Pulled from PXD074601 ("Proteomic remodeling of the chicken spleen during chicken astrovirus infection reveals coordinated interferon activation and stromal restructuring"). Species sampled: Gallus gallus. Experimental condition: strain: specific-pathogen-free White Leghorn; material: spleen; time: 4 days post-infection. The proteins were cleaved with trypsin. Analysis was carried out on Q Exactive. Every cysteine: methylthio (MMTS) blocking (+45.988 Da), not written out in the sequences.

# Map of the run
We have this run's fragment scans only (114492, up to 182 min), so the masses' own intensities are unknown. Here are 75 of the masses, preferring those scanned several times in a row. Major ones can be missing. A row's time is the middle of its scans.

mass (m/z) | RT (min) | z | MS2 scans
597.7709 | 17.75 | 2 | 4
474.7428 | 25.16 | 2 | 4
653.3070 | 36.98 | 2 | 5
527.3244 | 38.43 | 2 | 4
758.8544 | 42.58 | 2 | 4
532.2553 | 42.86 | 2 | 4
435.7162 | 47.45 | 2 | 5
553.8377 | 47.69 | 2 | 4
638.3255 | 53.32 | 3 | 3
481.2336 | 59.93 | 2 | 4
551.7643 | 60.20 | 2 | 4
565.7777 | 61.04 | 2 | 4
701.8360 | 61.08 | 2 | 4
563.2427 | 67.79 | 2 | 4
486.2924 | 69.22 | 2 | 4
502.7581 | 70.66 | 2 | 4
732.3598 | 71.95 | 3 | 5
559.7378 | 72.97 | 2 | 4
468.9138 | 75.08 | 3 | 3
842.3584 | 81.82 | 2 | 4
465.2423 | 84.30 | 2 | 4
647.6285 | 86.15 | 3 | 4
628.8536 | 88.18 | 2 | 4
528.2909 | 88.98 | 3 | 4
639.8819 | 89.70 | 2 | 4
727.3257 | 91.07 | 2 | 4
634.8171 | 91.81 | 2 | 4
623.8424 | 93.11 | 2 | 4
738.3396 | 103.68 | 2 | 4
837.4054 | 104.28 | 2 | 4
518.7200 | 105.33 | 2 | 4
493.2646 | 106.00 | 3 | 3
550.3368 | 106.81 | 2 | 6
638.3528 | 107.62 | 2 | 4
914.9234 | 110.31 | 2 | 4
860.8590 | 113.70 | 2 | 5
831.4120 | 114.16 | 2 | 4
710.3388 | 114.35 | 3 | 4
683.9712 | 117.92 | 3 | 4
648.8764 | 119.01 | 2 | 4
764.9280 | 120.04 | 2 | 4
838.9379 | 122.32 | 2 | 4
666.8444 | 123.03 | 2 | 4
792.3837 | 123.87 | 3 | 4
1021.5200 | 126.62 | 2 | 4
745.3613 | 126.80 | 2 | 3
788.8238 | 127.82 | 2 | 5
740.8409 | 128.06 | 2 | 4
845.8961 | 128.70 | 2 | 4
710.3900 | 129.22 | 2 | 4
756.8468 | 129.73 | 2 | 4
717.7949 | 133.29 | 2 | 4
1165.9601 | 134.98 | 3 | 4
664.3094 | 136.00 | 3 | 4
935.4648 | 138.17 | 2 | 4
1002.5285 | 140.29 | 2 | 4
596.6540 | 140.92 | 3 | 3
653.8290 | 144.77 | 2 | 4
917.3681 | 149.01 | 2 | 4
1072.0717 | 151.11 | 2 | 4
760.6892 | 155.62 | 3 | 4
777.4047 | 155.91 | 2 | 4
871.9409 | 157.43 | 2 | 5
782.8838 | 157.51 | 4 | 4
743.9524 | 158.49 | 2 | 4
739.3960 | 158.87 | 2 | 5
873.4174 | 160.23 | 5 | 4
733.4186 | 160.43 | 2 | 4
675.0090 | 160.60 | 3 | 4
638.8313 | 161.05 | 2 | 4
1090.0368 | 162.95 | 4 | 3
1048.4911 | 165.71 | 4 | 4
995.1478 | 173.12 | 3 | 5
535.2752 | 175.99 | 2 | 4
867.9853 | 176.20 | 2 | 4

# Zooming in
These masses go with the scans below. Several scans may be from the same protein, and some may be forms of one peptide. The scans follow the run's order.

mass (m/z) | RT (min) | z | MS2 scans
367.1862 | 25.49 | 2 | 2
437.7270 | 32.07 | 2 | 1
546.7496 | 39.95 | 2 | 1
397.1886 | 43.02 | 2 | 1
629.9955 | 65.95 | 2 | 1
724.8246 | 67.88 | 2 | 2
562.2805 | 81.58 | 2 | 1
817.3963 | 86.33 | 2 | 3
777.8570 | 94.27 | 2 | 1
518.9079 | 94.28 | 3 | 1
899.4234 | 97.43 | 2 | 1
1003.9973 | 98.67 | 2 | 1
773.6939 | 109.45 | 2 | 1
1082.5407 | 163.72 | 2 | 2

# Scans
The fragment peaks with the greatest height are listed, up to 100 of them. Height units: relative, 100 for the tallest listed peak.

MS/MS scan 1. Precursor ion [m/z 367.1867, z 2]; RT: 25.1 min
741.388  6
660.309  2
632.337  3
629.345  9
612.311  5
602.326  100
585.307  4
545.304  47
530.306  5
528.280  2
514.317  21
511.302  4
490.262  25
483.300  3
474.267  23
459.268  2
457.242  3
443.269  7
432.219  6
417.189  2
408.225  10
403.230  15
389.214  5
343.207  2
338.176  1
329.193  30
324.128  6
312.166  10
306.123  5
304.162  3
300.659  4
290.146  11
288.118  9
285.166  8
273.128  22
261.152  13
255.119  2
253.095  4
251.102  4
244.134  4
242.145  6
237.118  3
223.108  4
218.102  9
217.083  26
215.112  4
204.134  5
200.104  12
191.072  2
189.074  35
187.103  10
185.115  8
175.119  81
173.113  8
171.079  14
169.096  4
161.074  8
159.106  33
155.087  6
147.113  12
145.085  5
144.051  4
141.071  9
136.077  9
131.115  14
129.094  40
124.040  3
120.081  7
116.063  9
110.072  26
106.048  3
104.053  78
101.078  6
Peptide call: MGAAIDR (99%)
Protein: Heterogeneous nuclear ribonucleoprotein M (HNRNPM, A0A8V1AIA0)
Interpreted peaks: M immonium = 104.05 | a(2) = 161.07 | y(1) = 175.12 | GAA internal = 200.10 | y(2) = 290.15 | y(3) = 403.23 | y(4)-NH3 = 457.24 | y(4) = 474.27 | y(5)-NH3 = 528.28 | y(5) = 545.30 | y(6) = 602.33

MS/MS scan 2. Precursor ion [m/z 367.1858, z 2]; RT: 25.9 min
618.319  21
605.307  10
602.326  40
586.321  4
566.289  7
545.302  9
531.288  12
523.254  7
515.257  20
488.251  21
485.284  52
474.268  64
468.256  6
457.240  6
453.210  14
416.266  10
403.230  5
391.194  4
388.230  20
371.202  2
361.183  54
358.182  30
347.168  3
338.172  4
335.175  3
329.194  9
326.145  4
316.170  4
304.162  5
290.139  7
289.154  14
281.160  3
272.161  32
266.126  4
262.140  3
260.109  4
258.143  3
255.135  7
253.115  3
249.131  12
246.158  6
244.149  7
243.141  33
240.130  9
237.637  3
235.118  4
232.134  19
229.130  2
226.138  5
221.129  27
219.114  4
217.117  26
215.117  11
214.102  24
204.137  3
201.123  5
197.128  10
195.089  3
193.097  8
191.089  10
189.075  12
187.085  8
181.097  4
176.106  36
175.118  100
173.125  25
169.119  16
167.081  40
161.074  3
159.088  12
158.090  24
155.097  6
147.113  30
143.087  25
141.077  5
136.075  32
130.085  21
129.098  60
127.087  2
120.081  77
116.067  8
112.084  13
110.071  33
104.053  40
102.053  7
The same precursor as scan 1. Recurring here: scan 1's y(1), y(3), y(4), y(5) and y(6).
Peptide call: MGAAIDR (95%)
Protein: Heterogeneous nuclear ribonucleoprotein M (HNRNPM, A0A8V1AIA0)
Interpreted peaks: M immonium = 104.05 | y(1)-NH3 = 158.09 | a(2) = 161.07 | y(1) = 175.12 | y(4)^2 = 237.64 | b(3) = 260.11 | precursor-H2O^2 = 358.18 | y(3) = 403.23 | y(4)-NH3 = 457.24 | y(4) = 474.27 | y(5) = 545.30 | y(6) = 602.33

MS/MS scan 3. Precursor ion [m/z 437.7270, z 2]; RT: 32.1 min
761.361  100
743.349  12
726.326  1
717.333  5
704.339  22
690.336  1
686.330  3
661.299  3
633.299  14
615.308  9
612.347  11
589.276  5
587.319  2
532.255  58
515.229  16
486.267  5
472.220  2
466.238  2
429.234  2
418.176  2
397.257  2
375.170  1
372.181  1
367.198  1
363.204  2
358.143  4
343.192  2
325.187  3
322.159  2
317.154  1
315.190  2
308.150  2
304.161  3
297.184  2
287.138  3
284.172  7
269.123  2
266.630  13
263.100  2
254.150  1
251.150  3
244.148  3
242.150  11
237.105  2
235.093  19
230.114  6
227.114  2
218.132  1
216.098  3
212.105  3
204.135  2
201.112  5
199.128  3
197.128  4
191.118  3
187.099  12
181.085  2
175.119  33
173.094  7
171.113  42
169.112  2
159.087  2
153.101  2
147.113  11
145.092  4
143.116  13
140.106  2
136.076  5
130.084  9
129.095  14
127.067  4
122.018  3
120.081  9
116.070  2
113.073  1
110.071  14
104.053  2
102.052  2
Peptide call: IGATPMER (99%)
Protein: Heterogeneous nuclear ribonucleoprotein M (HNRNPM, A0A8V1AIA0)
Interpreted peaks: M immonium = 104.05 | a(2) = 143.12 | b(2)-H2O = 153.10 | b(2) = 171.11 | y(1) = 175.12 | GAT-H2O internal = 212.11 | GAT internal = 230.11 | b(3) = 242.15 | y(4)^2 = 266.63 | y(2)-NH3 = 287.14 | y(2) = 304.16 | y(5)-H2O^2 = 308.15 | y(5)^2 = 317.15 | b(4)-H2O = 325.19 | PME internal = 358.14 | y(7)-H2O^2 = 372.18 | y(3)-NH3 = 418.18 | y(4)-NH3 = 515.23 | y(4) = 532.26 | y(5) = 633.30 | y(6)-H2O = 686.33 | y(6) = 704.34 | y(7)-H2O = 743.35 | y(7) = 761.36

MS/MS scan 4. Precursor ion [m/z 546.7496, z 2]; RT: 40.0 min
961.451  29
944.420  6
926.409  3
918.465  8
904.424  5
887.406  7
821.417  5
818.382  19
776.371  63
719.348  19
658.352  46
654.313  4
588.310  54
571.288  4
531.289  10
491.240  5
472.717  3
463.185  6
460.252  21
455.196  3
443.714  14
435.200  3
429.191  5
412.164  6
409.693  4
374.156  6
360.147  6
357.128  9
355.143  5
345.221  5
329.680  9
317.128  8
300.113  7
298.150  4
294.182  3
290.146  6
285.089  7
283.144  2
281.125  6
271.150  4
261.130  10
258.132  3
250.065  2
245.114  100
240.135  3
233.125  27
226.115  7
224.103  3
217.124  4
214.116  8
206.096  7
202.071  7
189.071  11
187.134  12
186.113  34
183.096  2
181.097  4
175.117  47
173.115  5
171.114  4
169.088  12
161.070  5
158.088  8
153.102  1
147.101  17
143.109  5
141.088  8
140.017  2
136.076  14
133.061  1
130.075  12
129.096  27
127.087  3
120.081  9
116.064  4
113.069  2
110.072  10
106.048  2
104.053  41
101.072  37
Peptide call: MGQGMGAGIDR (99%)
Protein: Heterogeneous nuclear ribonucleoprotein M (HNRNPM, A0A8V1AIA0)
Interpreted peaks: Q immonium = 101.07 | M immonium = 104.05 | y(1) = 175.12 | b(2) = 189.07 | y(2) = 290.15 | b(3) = 317.13 | y(9)-H2O^2 = 443.71 | y(4) = 460.25 | y(10)-NH3^2 = 472.72 | y(5) = 531.29 | y(6)-NH3 = 571.29 | y(6) = 588.31 | y(7) = 719.35 | y(8) = 776.37 | y(9)-NH3 = 887.41 | y(9) = 904.42 | y(10)-NH3 = 944.42 | y(10) = 961.45

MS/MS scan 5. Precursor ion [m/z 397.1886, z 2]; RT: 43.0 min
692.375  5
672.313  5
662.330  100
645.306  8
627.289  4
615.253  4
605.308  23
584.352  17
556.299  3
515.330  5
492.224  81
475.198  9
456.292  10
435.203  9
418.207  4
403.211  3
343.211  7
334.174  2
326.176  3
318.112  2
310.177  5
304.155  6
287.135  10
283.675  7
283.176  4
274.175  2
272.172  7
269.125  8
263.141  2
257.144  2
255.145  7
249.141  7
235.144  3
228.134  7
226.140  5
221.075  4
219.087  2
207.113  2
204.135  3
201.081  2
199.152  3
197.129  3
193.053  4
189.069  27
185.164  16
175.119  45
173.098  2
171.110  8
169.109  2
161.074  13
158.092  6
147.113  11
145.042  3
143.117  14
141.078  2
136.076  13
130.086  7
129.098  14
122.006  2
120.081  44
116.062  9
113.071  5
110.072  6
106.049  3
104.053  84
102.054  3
Peptide call: MGIGMER (98%)
Protein: Heterogeneous nuclear ribonucleoprotein M (HNRNPM, A0A8V1AIA0)
Interpreted peaks: E immonium = 102.05 | M immonium = 104.05 | y(1)-NH3 = 158.09 | a(2) = 161.07 | y(1) = 175.12 | b(2) = 189.07 | GIG internal = 228.13 | y(2)-NH3 = 287.14 | GME internal = 318.11 | y(3) = 435.20 | y(4)-NH3 = 475.20 | y(4) = 492.22 | y(5) = 605.31 | y(6)-NH3 = 645.31 | y(6) = 662.33

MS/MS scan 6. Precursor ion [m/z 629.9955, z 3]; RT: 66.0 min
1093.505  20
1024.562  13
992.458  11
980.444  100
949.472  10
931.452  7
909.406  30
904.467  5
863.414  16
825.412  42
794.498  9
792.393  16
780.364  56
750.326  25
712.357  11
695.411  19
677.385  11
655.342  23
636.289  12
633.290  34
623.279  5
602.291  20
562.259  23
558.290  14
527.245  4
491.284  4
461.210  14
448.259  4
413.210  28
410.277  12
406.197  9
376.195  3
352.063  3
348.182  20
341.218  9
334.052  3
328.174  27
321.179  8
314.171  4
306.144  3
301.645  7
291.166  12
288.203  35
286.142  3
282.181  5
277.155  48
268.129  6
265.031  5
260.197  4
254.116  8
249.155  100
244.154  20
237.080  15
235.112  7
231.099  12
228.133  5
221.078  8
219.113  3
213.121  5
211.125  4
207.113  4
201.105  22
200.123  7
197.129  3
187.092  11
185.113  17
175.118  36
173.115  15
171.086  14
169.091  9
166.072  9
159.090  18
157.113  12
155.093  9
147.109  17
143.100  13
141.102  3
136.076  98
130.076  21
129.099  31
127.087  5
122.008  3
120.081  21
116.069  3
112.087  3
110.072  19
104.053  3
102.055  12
Peptide call: KPALPSTVTELNTEDGSK selected as M+1 (90%)
Protein: TraB domain containing (TRABD, A0A1D5NX84)
Interpreted peaks: E immonium = 102.06 | b(4)-NH3^2 = 197.13 | y(3) = 291.17 | y(4) = 406.20 | b(4) = 410.28 | b(9)^2 = 448.26 | y(6) = 636.29 | b(7)-H2O = 677.39 | b(7) = 695.41 | y(7) = 750.33 | y(8) = 863.41 | y(9) = 992.46 | b(10) = 1024.56 | y(10) = 1093.51

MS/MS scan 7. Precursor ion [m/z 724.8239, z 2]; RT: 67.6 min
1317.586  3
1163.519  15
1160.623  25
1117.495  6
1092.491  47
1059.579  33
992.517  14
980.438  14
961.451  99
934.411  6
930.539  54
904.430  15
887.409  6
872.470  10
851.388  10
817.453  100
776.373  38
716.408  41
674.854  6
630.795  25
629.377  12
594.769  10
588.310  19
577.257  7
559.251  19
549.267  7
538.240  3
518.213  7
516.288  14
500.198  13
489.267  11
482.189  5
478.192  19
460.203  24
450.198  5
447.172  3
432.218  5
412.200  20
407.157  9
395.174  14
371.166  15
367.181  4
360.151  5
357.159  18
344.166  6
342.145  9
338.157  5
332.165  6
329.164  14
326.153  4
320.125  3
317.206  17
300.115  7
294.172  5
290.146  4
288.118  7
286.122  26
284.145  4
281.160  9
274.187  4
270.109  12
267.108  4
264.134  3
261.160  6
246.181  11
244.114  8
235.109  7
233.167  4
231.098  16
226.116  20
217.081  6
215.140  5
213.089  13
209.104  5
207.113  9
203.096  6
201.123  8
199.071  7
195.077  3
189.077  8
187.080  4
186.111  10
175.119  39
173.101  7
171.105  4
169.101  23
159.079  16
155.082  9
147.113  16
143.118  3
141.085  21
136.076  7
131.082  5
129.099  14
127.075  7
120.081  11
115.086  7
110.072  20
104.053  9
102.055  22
Against scan 4, the neutral mass is about 356.15 Da heavier. Recurring here: that scan's y(1), y(2), y(6), y(8), y(9) and y(10).
Peptide call: MGPAMGQGMGAGIDR (99%)
Protein: Heterogeneous nuclear ribonucleoprotein M (HNRNPM, A0A8V1AIA0)
Interpreted peaks: M immonium = 104.05 | y(1) = 175.12 | b(3) = 286.12 | y(2) = 290.15 | a(4) = 329.16 | b(4) = 357.16 | y(11)-NH3^2 = 538.24 | y(6) = 588.31 | y(13)^2 = 630.80 | y(8) = 776.37 | y(9)-NH3 = 887.41 | y(9) = 904.43 | y(10) = 961.45 | y(11) = 1092.49 | y(12) = 1163.52

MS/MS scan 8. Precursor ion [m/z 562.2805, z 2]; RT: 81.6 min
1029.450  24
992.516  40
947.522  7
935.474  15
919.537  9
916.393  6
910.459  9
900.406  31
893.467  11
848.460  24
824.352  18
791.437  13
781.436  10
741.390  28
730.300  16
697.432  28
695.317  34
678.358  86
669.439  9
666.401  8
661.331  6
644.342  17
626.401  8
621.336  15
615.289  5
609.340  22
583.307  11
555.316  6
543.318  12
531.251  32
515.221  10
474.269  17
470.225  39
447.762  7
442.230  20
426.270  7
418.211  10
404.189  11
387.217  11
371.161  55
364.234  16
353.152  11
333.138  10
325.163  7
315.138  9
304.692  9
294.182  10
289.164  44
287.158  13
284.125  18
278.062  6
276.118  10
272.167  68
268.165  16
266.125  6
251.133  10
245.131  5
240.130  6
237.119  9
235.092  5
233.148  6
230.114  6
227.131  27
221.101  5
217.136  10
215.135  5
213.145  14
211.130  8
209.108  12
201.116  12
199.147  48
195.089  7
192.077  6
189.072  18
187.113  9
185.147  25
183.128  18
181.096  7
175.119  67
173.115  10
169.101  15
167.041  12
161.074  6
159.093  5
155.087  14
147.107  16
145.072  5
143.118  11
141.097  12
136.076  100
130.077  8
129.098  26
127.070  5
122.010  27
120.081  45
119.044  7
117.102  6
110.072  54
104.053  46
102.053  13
Peptide call: MGSGIGFGIER (99%)
Protein: Heterogeneous nuclear ribonucleoprotein M (HNRNPM, A0A8V1AIA0)
Interpreted peaks: M immonium = 104.05 | F immonium = 120.08 | a(2) = 161.07 | y(1) = 175.12 | b(2) = 189.07 | y(7)-H2O^2 = 387.22 | y(4) = 474.27 | y(5) = 621.34 | y(6)-NH3 = 661.33 | y(6) = 678.36 | y(7) = 791.44 | y(8) = 848.46 | y(10) = 992.52

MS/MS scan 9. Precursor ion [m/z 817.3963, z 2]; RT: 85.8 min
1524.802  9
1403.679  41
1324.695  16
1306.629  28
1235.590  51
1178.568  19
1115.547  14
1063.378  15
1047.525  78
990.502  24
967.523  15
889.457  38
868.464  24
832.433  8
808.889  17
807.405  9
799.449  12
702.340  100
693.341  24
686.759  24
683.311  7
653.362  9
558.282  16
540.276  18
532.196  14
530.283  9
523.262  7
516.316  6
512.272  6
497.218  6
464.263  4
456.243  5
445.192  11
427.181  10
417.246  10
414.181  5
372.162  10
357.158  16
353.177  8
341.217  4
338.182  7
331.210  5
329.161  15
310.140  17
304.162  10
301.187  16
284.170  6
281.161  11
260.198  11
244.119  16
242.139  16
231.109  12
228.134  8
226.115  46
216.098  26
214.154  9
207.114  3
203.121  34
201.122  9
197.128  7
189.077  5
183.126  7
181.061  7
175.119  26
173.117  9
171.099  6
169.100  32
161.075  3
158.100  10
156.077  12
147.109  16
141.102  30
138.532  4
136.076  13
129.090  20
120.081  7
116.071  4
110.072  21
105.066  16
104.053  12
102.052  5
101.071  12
Peptide call: MVPAGMGTGMGQVIER (99%)
Protein: Heterogeneous nuclear ribonucleoprotein M (HNRNPM, A0A8V1AIA0)
Interpreted peaks: Q immonium = 101.07 | M immonium = 104.05 | y(1) = 175.12 | VP internal = 197.13 | a(2) = 203.12 | GTG internal = 216.10 | QV internal = 228.13 | y(2) = 304.16 | QVI internal = 341.22 | PAGM internal = 357.16 | PAGMG internal = 414.18 | y(3) = 417.25 | y(4) = 516.32 | y(14)-H2O^2 = 693.34 | y(14)^2 = 702.34 | precursor-NH3^2 = 808.89 | y(7) = 832.43 | y(8) = 889.46 | y(9) = 990.50 | y(10) = 1047.53 | y(11) = 1178.57 | y(12) = 1235.59 | y(13) = 1306.63 | y(14) = 1403.68

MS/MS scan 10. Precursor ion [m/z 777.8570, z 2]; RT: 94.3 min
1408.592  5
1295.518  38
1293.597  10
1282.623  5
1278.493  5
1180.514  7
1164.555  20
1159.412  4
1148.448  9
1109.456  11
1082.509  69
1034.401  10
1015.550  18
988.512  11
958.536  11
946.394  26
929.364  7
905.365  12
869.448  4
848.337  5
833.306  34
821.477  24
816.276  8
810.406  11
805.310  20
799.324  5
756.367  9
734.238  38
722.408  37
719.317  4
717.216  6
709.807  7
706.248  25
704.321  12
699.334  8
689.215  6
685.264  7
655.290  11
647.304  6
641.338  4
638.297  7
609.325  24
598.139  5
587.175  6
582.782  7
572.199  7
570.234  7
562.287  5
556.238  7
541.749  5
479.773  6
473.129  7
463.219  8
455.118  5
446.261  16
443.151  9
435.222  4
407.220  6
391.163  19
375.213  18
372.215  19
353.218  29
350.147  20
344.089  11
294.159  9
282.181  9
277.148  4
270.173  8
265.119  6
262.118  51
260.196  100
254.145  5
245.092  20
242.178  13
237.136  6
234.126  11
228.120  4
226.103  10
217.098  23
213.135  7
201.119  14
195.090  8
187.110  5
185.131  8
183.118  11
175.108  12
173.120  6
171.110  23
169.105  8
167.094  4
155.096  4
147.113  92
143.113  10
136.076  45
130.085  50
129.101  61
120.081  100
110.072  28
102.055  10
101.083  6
Peptide call: FNECGHVLYADIK (99%)
Protein: Heterogeneous nuclear ribonucleoprotein M (HNRNPM, A0A8V1AIA0)
Interpreted peaks: E immonium = 102.06 | H immonium = 110.07 | F immonium = 120.08 | y(1)-H2O = 129.10 | y(1)-NH3 = 130.09 | Y immonium = 136.08 | y(1) = 147.11 | a(2) = 234.13 | HV internal = 237.14 | b(2)-NH3 = 245.09 | y(2) = 260.20 | b(2) = 262.12 | GHV internal = 294.16 | b(3) = 391.16 | CGHV internal = 443.15 | y(4) = 446.26 | LYAD internal = 463.22 | ECGH internal = 473.13 | y(8)^2 = 479.77 | y(10)^2 = 582.78 | y(5) = 609.33 | y(11)-H2O^2 = 638.30 | y(11)^2 = 647.30 | y(12)^2 = 704.32 | a(6) = 706.25 | b(6)-NH3 = 717.22 | y(6) = 722.41 | b(6) = 734.24 | a(7) = 805.31 | b(7)-NH3 = 816.28 | y(7) = 821.48 | b(7) = 833.31 | b(8)-NH3 = 929.36 | b(8) = 946.39 | y(8) = 958.54 | y(9) = 1015.55 | b(9) = 1109.46 | y(10) = 1164.56 | b(11)-NH3 = 1278.49 | y(11) = 1293.60 | b(11) = 1295.52 | b(12) = 1408.59

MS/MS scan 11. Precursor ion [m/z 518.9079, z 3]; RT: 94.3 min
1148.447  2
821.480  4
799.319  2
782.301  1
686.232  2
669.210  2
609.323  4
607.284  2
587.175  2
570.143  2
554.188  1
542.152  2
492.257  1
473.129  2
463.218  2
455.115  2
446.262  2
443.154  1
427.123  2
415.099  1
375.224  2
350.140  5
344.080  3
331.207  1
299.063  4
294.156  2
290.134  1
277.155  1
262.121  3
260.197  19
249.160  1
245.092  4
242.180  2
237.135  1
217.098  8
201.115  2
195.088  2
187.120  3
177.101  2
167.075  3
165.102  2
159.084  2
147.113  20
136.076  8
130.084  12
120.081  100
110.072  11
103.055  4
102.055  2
Same neutral mass as scan 10, at another charge and at about the same time. Shared peaks include that scan's b(2), y(1), y(2), y(4), y(5) and y(7).
Peptide call: FNECGHVLYADIK (99%)
Protein: Heterogeneous nuclear ribonucleoprotein M (HNRNPM, A0A8V1AIA0)
Interpreted peaks: E immonium = 102.06 | H immonium = 110.07 | F immonium = 120.08 | y(1)-NH3 = 130.08 | Y immonium = 136.08 | y(1) = 147.11 | GH internal = 195.09 | HV internal = 237.14 | b(2)-NH3 = 245.09 | LY-CO internal = 249.16 | y(2) = 260.20 | b(2) = 262.12 | LY internal = 277.16 | GHV internal = 294.16 | y(3) = 375.22 | CGHV internal = 443.15 | y(4) = 446.26 | LYAD internal = 463.22 | ECGH internal = 473.13 | y(5) = 609.32 | y(7) = 821.48

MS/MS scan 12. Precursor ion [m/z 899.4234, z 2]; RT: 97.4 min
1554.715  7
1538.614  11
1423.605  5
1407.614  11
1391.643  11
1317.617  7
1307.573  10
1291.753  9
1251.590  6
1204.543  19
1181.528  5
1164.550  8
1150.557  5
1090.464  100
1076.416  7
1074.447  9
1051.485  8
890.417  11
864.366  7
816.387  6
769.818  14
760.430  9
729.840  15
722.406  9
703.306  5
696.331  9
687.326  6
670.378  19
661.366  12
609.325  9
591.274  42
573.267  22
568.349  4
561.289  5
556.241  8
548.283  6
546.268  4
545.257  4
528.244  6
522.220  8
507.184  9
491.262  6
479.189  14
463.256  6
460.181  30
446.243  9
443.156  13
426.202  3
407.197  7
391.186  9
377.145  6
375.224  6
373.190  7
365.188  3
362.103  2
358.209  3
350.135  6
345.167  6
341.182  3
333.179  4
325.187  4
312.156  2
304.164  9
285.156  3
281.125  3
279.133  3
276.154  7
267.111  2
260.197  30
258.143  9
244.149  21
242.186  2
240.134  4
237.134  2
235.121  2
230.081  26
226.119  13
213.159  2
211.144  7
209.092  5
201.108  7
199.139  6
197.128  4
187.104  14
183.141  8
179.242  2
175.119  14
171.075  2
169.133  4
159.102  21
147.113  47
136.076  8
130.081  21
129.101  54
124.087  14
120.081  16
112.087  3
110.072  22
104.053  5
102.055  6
Relative to scan 11, this peptide measures about 243.13 Da heavier. Shared peaks include that scan's y(1), y(2), y(3) and y(5).
Peptide call: DKFNECGHVLYADIK (90%)
Protein: Heterogeneous nuclear ribonucleoprotein M (HNRNPM, A0A8V1AIA0)
Interpreted peaks: E immonium = 102.06 | H immonium = 110.07 | F immonium = 120.08 | y(1)-H2O = 129.10 | Y immonium = 136.08 | y(1) = 147.11 | b(2)-H2O = 226.12 | y(2)-H2O = 242.19 | y(2) = 260.20 | YAD internal = 350.14 | b(3)-H2O = 373.19 | y(3) = 375.22 | y(5) = 609.33 | b(12)-H2O^2 = 703.31 | y(6) = 722.41 | b(13)^2 = 769.82 | precursor-H2O^2 = 890.42 | b(9) = 1076.42 | y(10) = 1164.55 | y(12) = 1407.61 | b(12) = 1423.61 | b(13) = 1538.61 | y(13) = 1554.72

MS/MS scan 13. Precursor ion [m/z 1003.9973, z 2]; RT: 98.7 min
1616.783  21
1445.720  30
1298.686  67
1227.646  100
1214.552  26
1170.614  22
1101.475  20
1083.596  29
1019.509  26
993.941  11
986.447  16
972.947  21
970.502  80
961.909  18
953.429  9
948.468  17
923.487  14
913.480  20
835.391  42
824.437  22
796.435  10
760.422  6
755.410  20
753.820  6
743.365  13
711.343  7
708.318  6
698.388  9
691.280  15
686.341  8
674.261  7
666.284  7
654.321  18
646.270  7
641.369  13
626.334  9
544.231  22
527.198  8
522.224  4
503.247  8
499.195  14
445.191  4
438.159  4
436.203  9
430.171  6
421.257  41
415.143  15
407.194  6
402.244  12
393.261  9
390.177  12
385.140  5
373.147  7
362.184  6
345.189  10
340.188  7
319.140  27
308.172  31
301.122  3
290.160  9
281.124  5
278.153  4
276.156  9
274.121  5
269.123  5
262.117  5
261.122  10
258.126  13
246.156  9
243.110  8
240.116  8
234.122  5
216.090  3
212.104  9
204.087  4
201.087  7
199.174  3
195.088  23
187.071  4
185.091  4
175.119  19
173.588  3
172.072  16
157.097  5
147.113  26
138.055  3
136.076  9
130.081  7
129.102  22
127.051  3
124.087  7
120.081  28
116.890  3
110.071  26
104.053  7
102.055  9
Peptide call: GNFAGNFAGSLGGTGGPAAGVAR selected as M+1 (99%)
Protein: Heterogeneous nuclear ribonucleoprotein M (HNRNPM, A0A8V1AIA0)
Interpreted peaks: F immonium = 120.08 | b(2) = 172.07 | y(1) = 175.12 | GGP internal = 212.10 | AGN internal = 243.11 | y(2) = 246.16 | b(3) = 319.14 | a(4) = 362.18 | b(4)-NH3 = 373.15 | b(4) = 390.18 | y(4) = 402.24 | b(5)-NH3 = 430.17 | y(7) = 641.37 | b(7)-NH3 = 691.28 | y(8) = 698.39 | b(7) = 708.32 | y(9) = 755.41 | y(11) = 913.48 | y(12) = 970.50 | y(13) = 1083.60 | y(14) = 1170.61 | y(15) = 1227.65 | y(16) = 1298.69 | y(19) = 1616.78

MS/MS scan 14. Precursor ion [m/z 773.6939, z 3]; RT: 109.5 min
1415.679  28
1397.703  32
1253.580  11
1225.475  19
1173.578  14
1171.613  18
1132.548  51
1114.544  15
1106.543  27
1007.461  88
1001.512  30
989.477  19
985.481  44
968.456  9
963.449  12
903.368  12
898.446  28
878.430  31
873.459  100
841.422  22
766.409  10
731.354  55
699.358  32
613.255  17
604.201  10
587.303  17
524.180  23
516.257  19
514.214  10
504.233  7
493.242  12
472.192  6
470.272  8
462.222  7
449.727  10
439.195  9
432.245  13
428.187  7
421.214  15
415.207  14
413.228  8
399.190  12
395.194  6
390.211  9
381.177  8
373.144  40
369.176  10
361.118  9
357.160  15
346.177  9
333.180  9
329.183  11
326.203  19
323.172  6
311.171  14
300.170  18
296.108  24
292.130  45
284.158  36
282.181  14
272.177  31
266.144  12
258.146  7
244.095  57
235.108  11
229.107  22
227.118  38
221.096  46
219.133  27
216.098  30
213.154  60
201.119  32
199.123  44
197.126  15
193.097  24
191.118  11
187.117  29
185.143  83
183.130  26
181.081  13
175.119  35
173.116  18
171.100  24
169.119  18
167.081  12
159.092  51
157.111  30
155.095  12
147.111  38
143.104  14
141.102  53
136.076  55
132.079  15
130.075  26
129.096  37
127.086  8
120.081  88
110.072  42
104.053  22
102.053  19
Peptide call: NEEVTLSCPEGLQPSYTHIR (70%)
Protein: Sushi domain containing 1 (TROJANZ, A0A8V0Y477), if the peptide is right
Interpreted peaks: H immonium = 110.07 | Y immonium = 136.08 | y(1) = 175.12 | a(2) = 216.10 | b(2) = 244.10 | y(12)^2 = 699.36 | y(7) = 873.46 | y(8) = 1001.51 | y(10) = 1171.61 | y(12) = 1397.70

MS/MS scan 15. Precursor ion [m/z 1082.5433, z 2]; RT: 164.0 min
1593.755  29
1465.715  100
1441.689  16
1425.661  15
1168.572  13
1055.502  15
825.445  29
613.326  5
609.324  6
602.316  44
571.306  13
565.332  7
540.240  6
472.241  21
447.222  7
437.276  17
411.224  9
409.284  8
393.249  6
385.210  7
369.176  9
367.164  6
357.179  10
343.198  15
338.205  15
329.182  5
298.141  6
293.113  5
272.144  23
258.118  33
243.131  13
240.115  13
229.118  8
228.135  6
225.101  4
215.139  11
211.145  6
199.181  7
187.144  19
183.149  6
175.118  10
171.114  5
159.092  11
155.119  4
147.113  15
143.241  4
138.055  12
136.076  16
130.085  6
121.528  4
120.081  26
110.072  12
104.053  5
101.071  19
Peptide call: TIQEVQPDVVVVELCQYR (90%)
Protein: TraB domain containing (TRABD, A0A1D5NX84)
Interpreted peaks: Q immonium = 101.07 | Y immonium = 136.08 | y(1) = 175.12 | a(2) = 187.14 | b(2) = 215.14 | b(3) = 343.20 | QEV internal = 357.18 | PDVV internal = 411.22 | b(4) = 472.24 | b(5) = 571.31 | y(8) = 1055.50 | y(12) = 1465.72 | y(13) = 1593.76

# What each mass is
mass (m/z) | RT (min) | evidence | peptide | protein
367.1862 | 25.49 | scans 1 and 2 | MGAAIDR | HNRNPM
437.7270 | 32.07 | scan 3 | IGATPMER | HNRNPM
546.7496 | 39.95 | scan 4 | MGQGMGAGIDR | HNRNPM
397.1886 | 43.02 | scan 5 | MGIGMER | HNRNPM
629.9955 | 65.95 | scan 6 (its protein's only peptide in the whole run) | KPALPSTVTELNTEDGSK selected as M+1 | TRABD (rests on one peptide)
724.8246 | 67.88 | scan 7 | MGPAMGQGMGAGIDR | HNRNPM
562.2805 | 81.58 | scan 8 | MGSGIGFGIER | HNRNPM
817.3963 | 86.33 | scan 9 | MVPAGMGTGMGQVIER | HNRNPM
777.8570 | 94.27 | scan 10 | FNECGHVLYADIK | HNRNPM
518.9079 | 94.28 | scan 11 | FNECGHVLYADIK | HNRNPM
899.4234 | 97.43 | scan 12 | DKFNECGHVLYADIK | HNRNPM
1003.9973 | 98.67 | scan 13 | GNFAGNFAGSLGGTGGPAAGVAR selected as M+1 | HNRNPM
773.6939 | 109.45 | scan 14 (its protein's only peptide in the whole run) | NEEVTLSCPEGLQPSYTHIR (uncertain) | TROJANZ, if the peptide is right (rests on one peptide)
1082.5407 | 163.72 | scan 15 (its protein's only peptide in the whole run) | TIQEVQPDVVVVELCQYR | TRABD (rests on one peptide)

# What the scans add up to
- Scans 1, 2, 3, 4, 5, 7, 8, 9, 10, 11, 12 and 13: 10 peptides of Heterogeneous nuclear ribonucleoprotein M (HNRNPM, A0A8V1AIA0). These scans cover residues 535-552, 574-596, 604-611, 638-652, 670-692 and 713-727 of its 772 residues.
- Scans 6 and 15: 2 peptides of TraB domain containing (TRABD, A0A1D5NX84). These scans cover residues 66-83 and 103-120 of its 386 residues.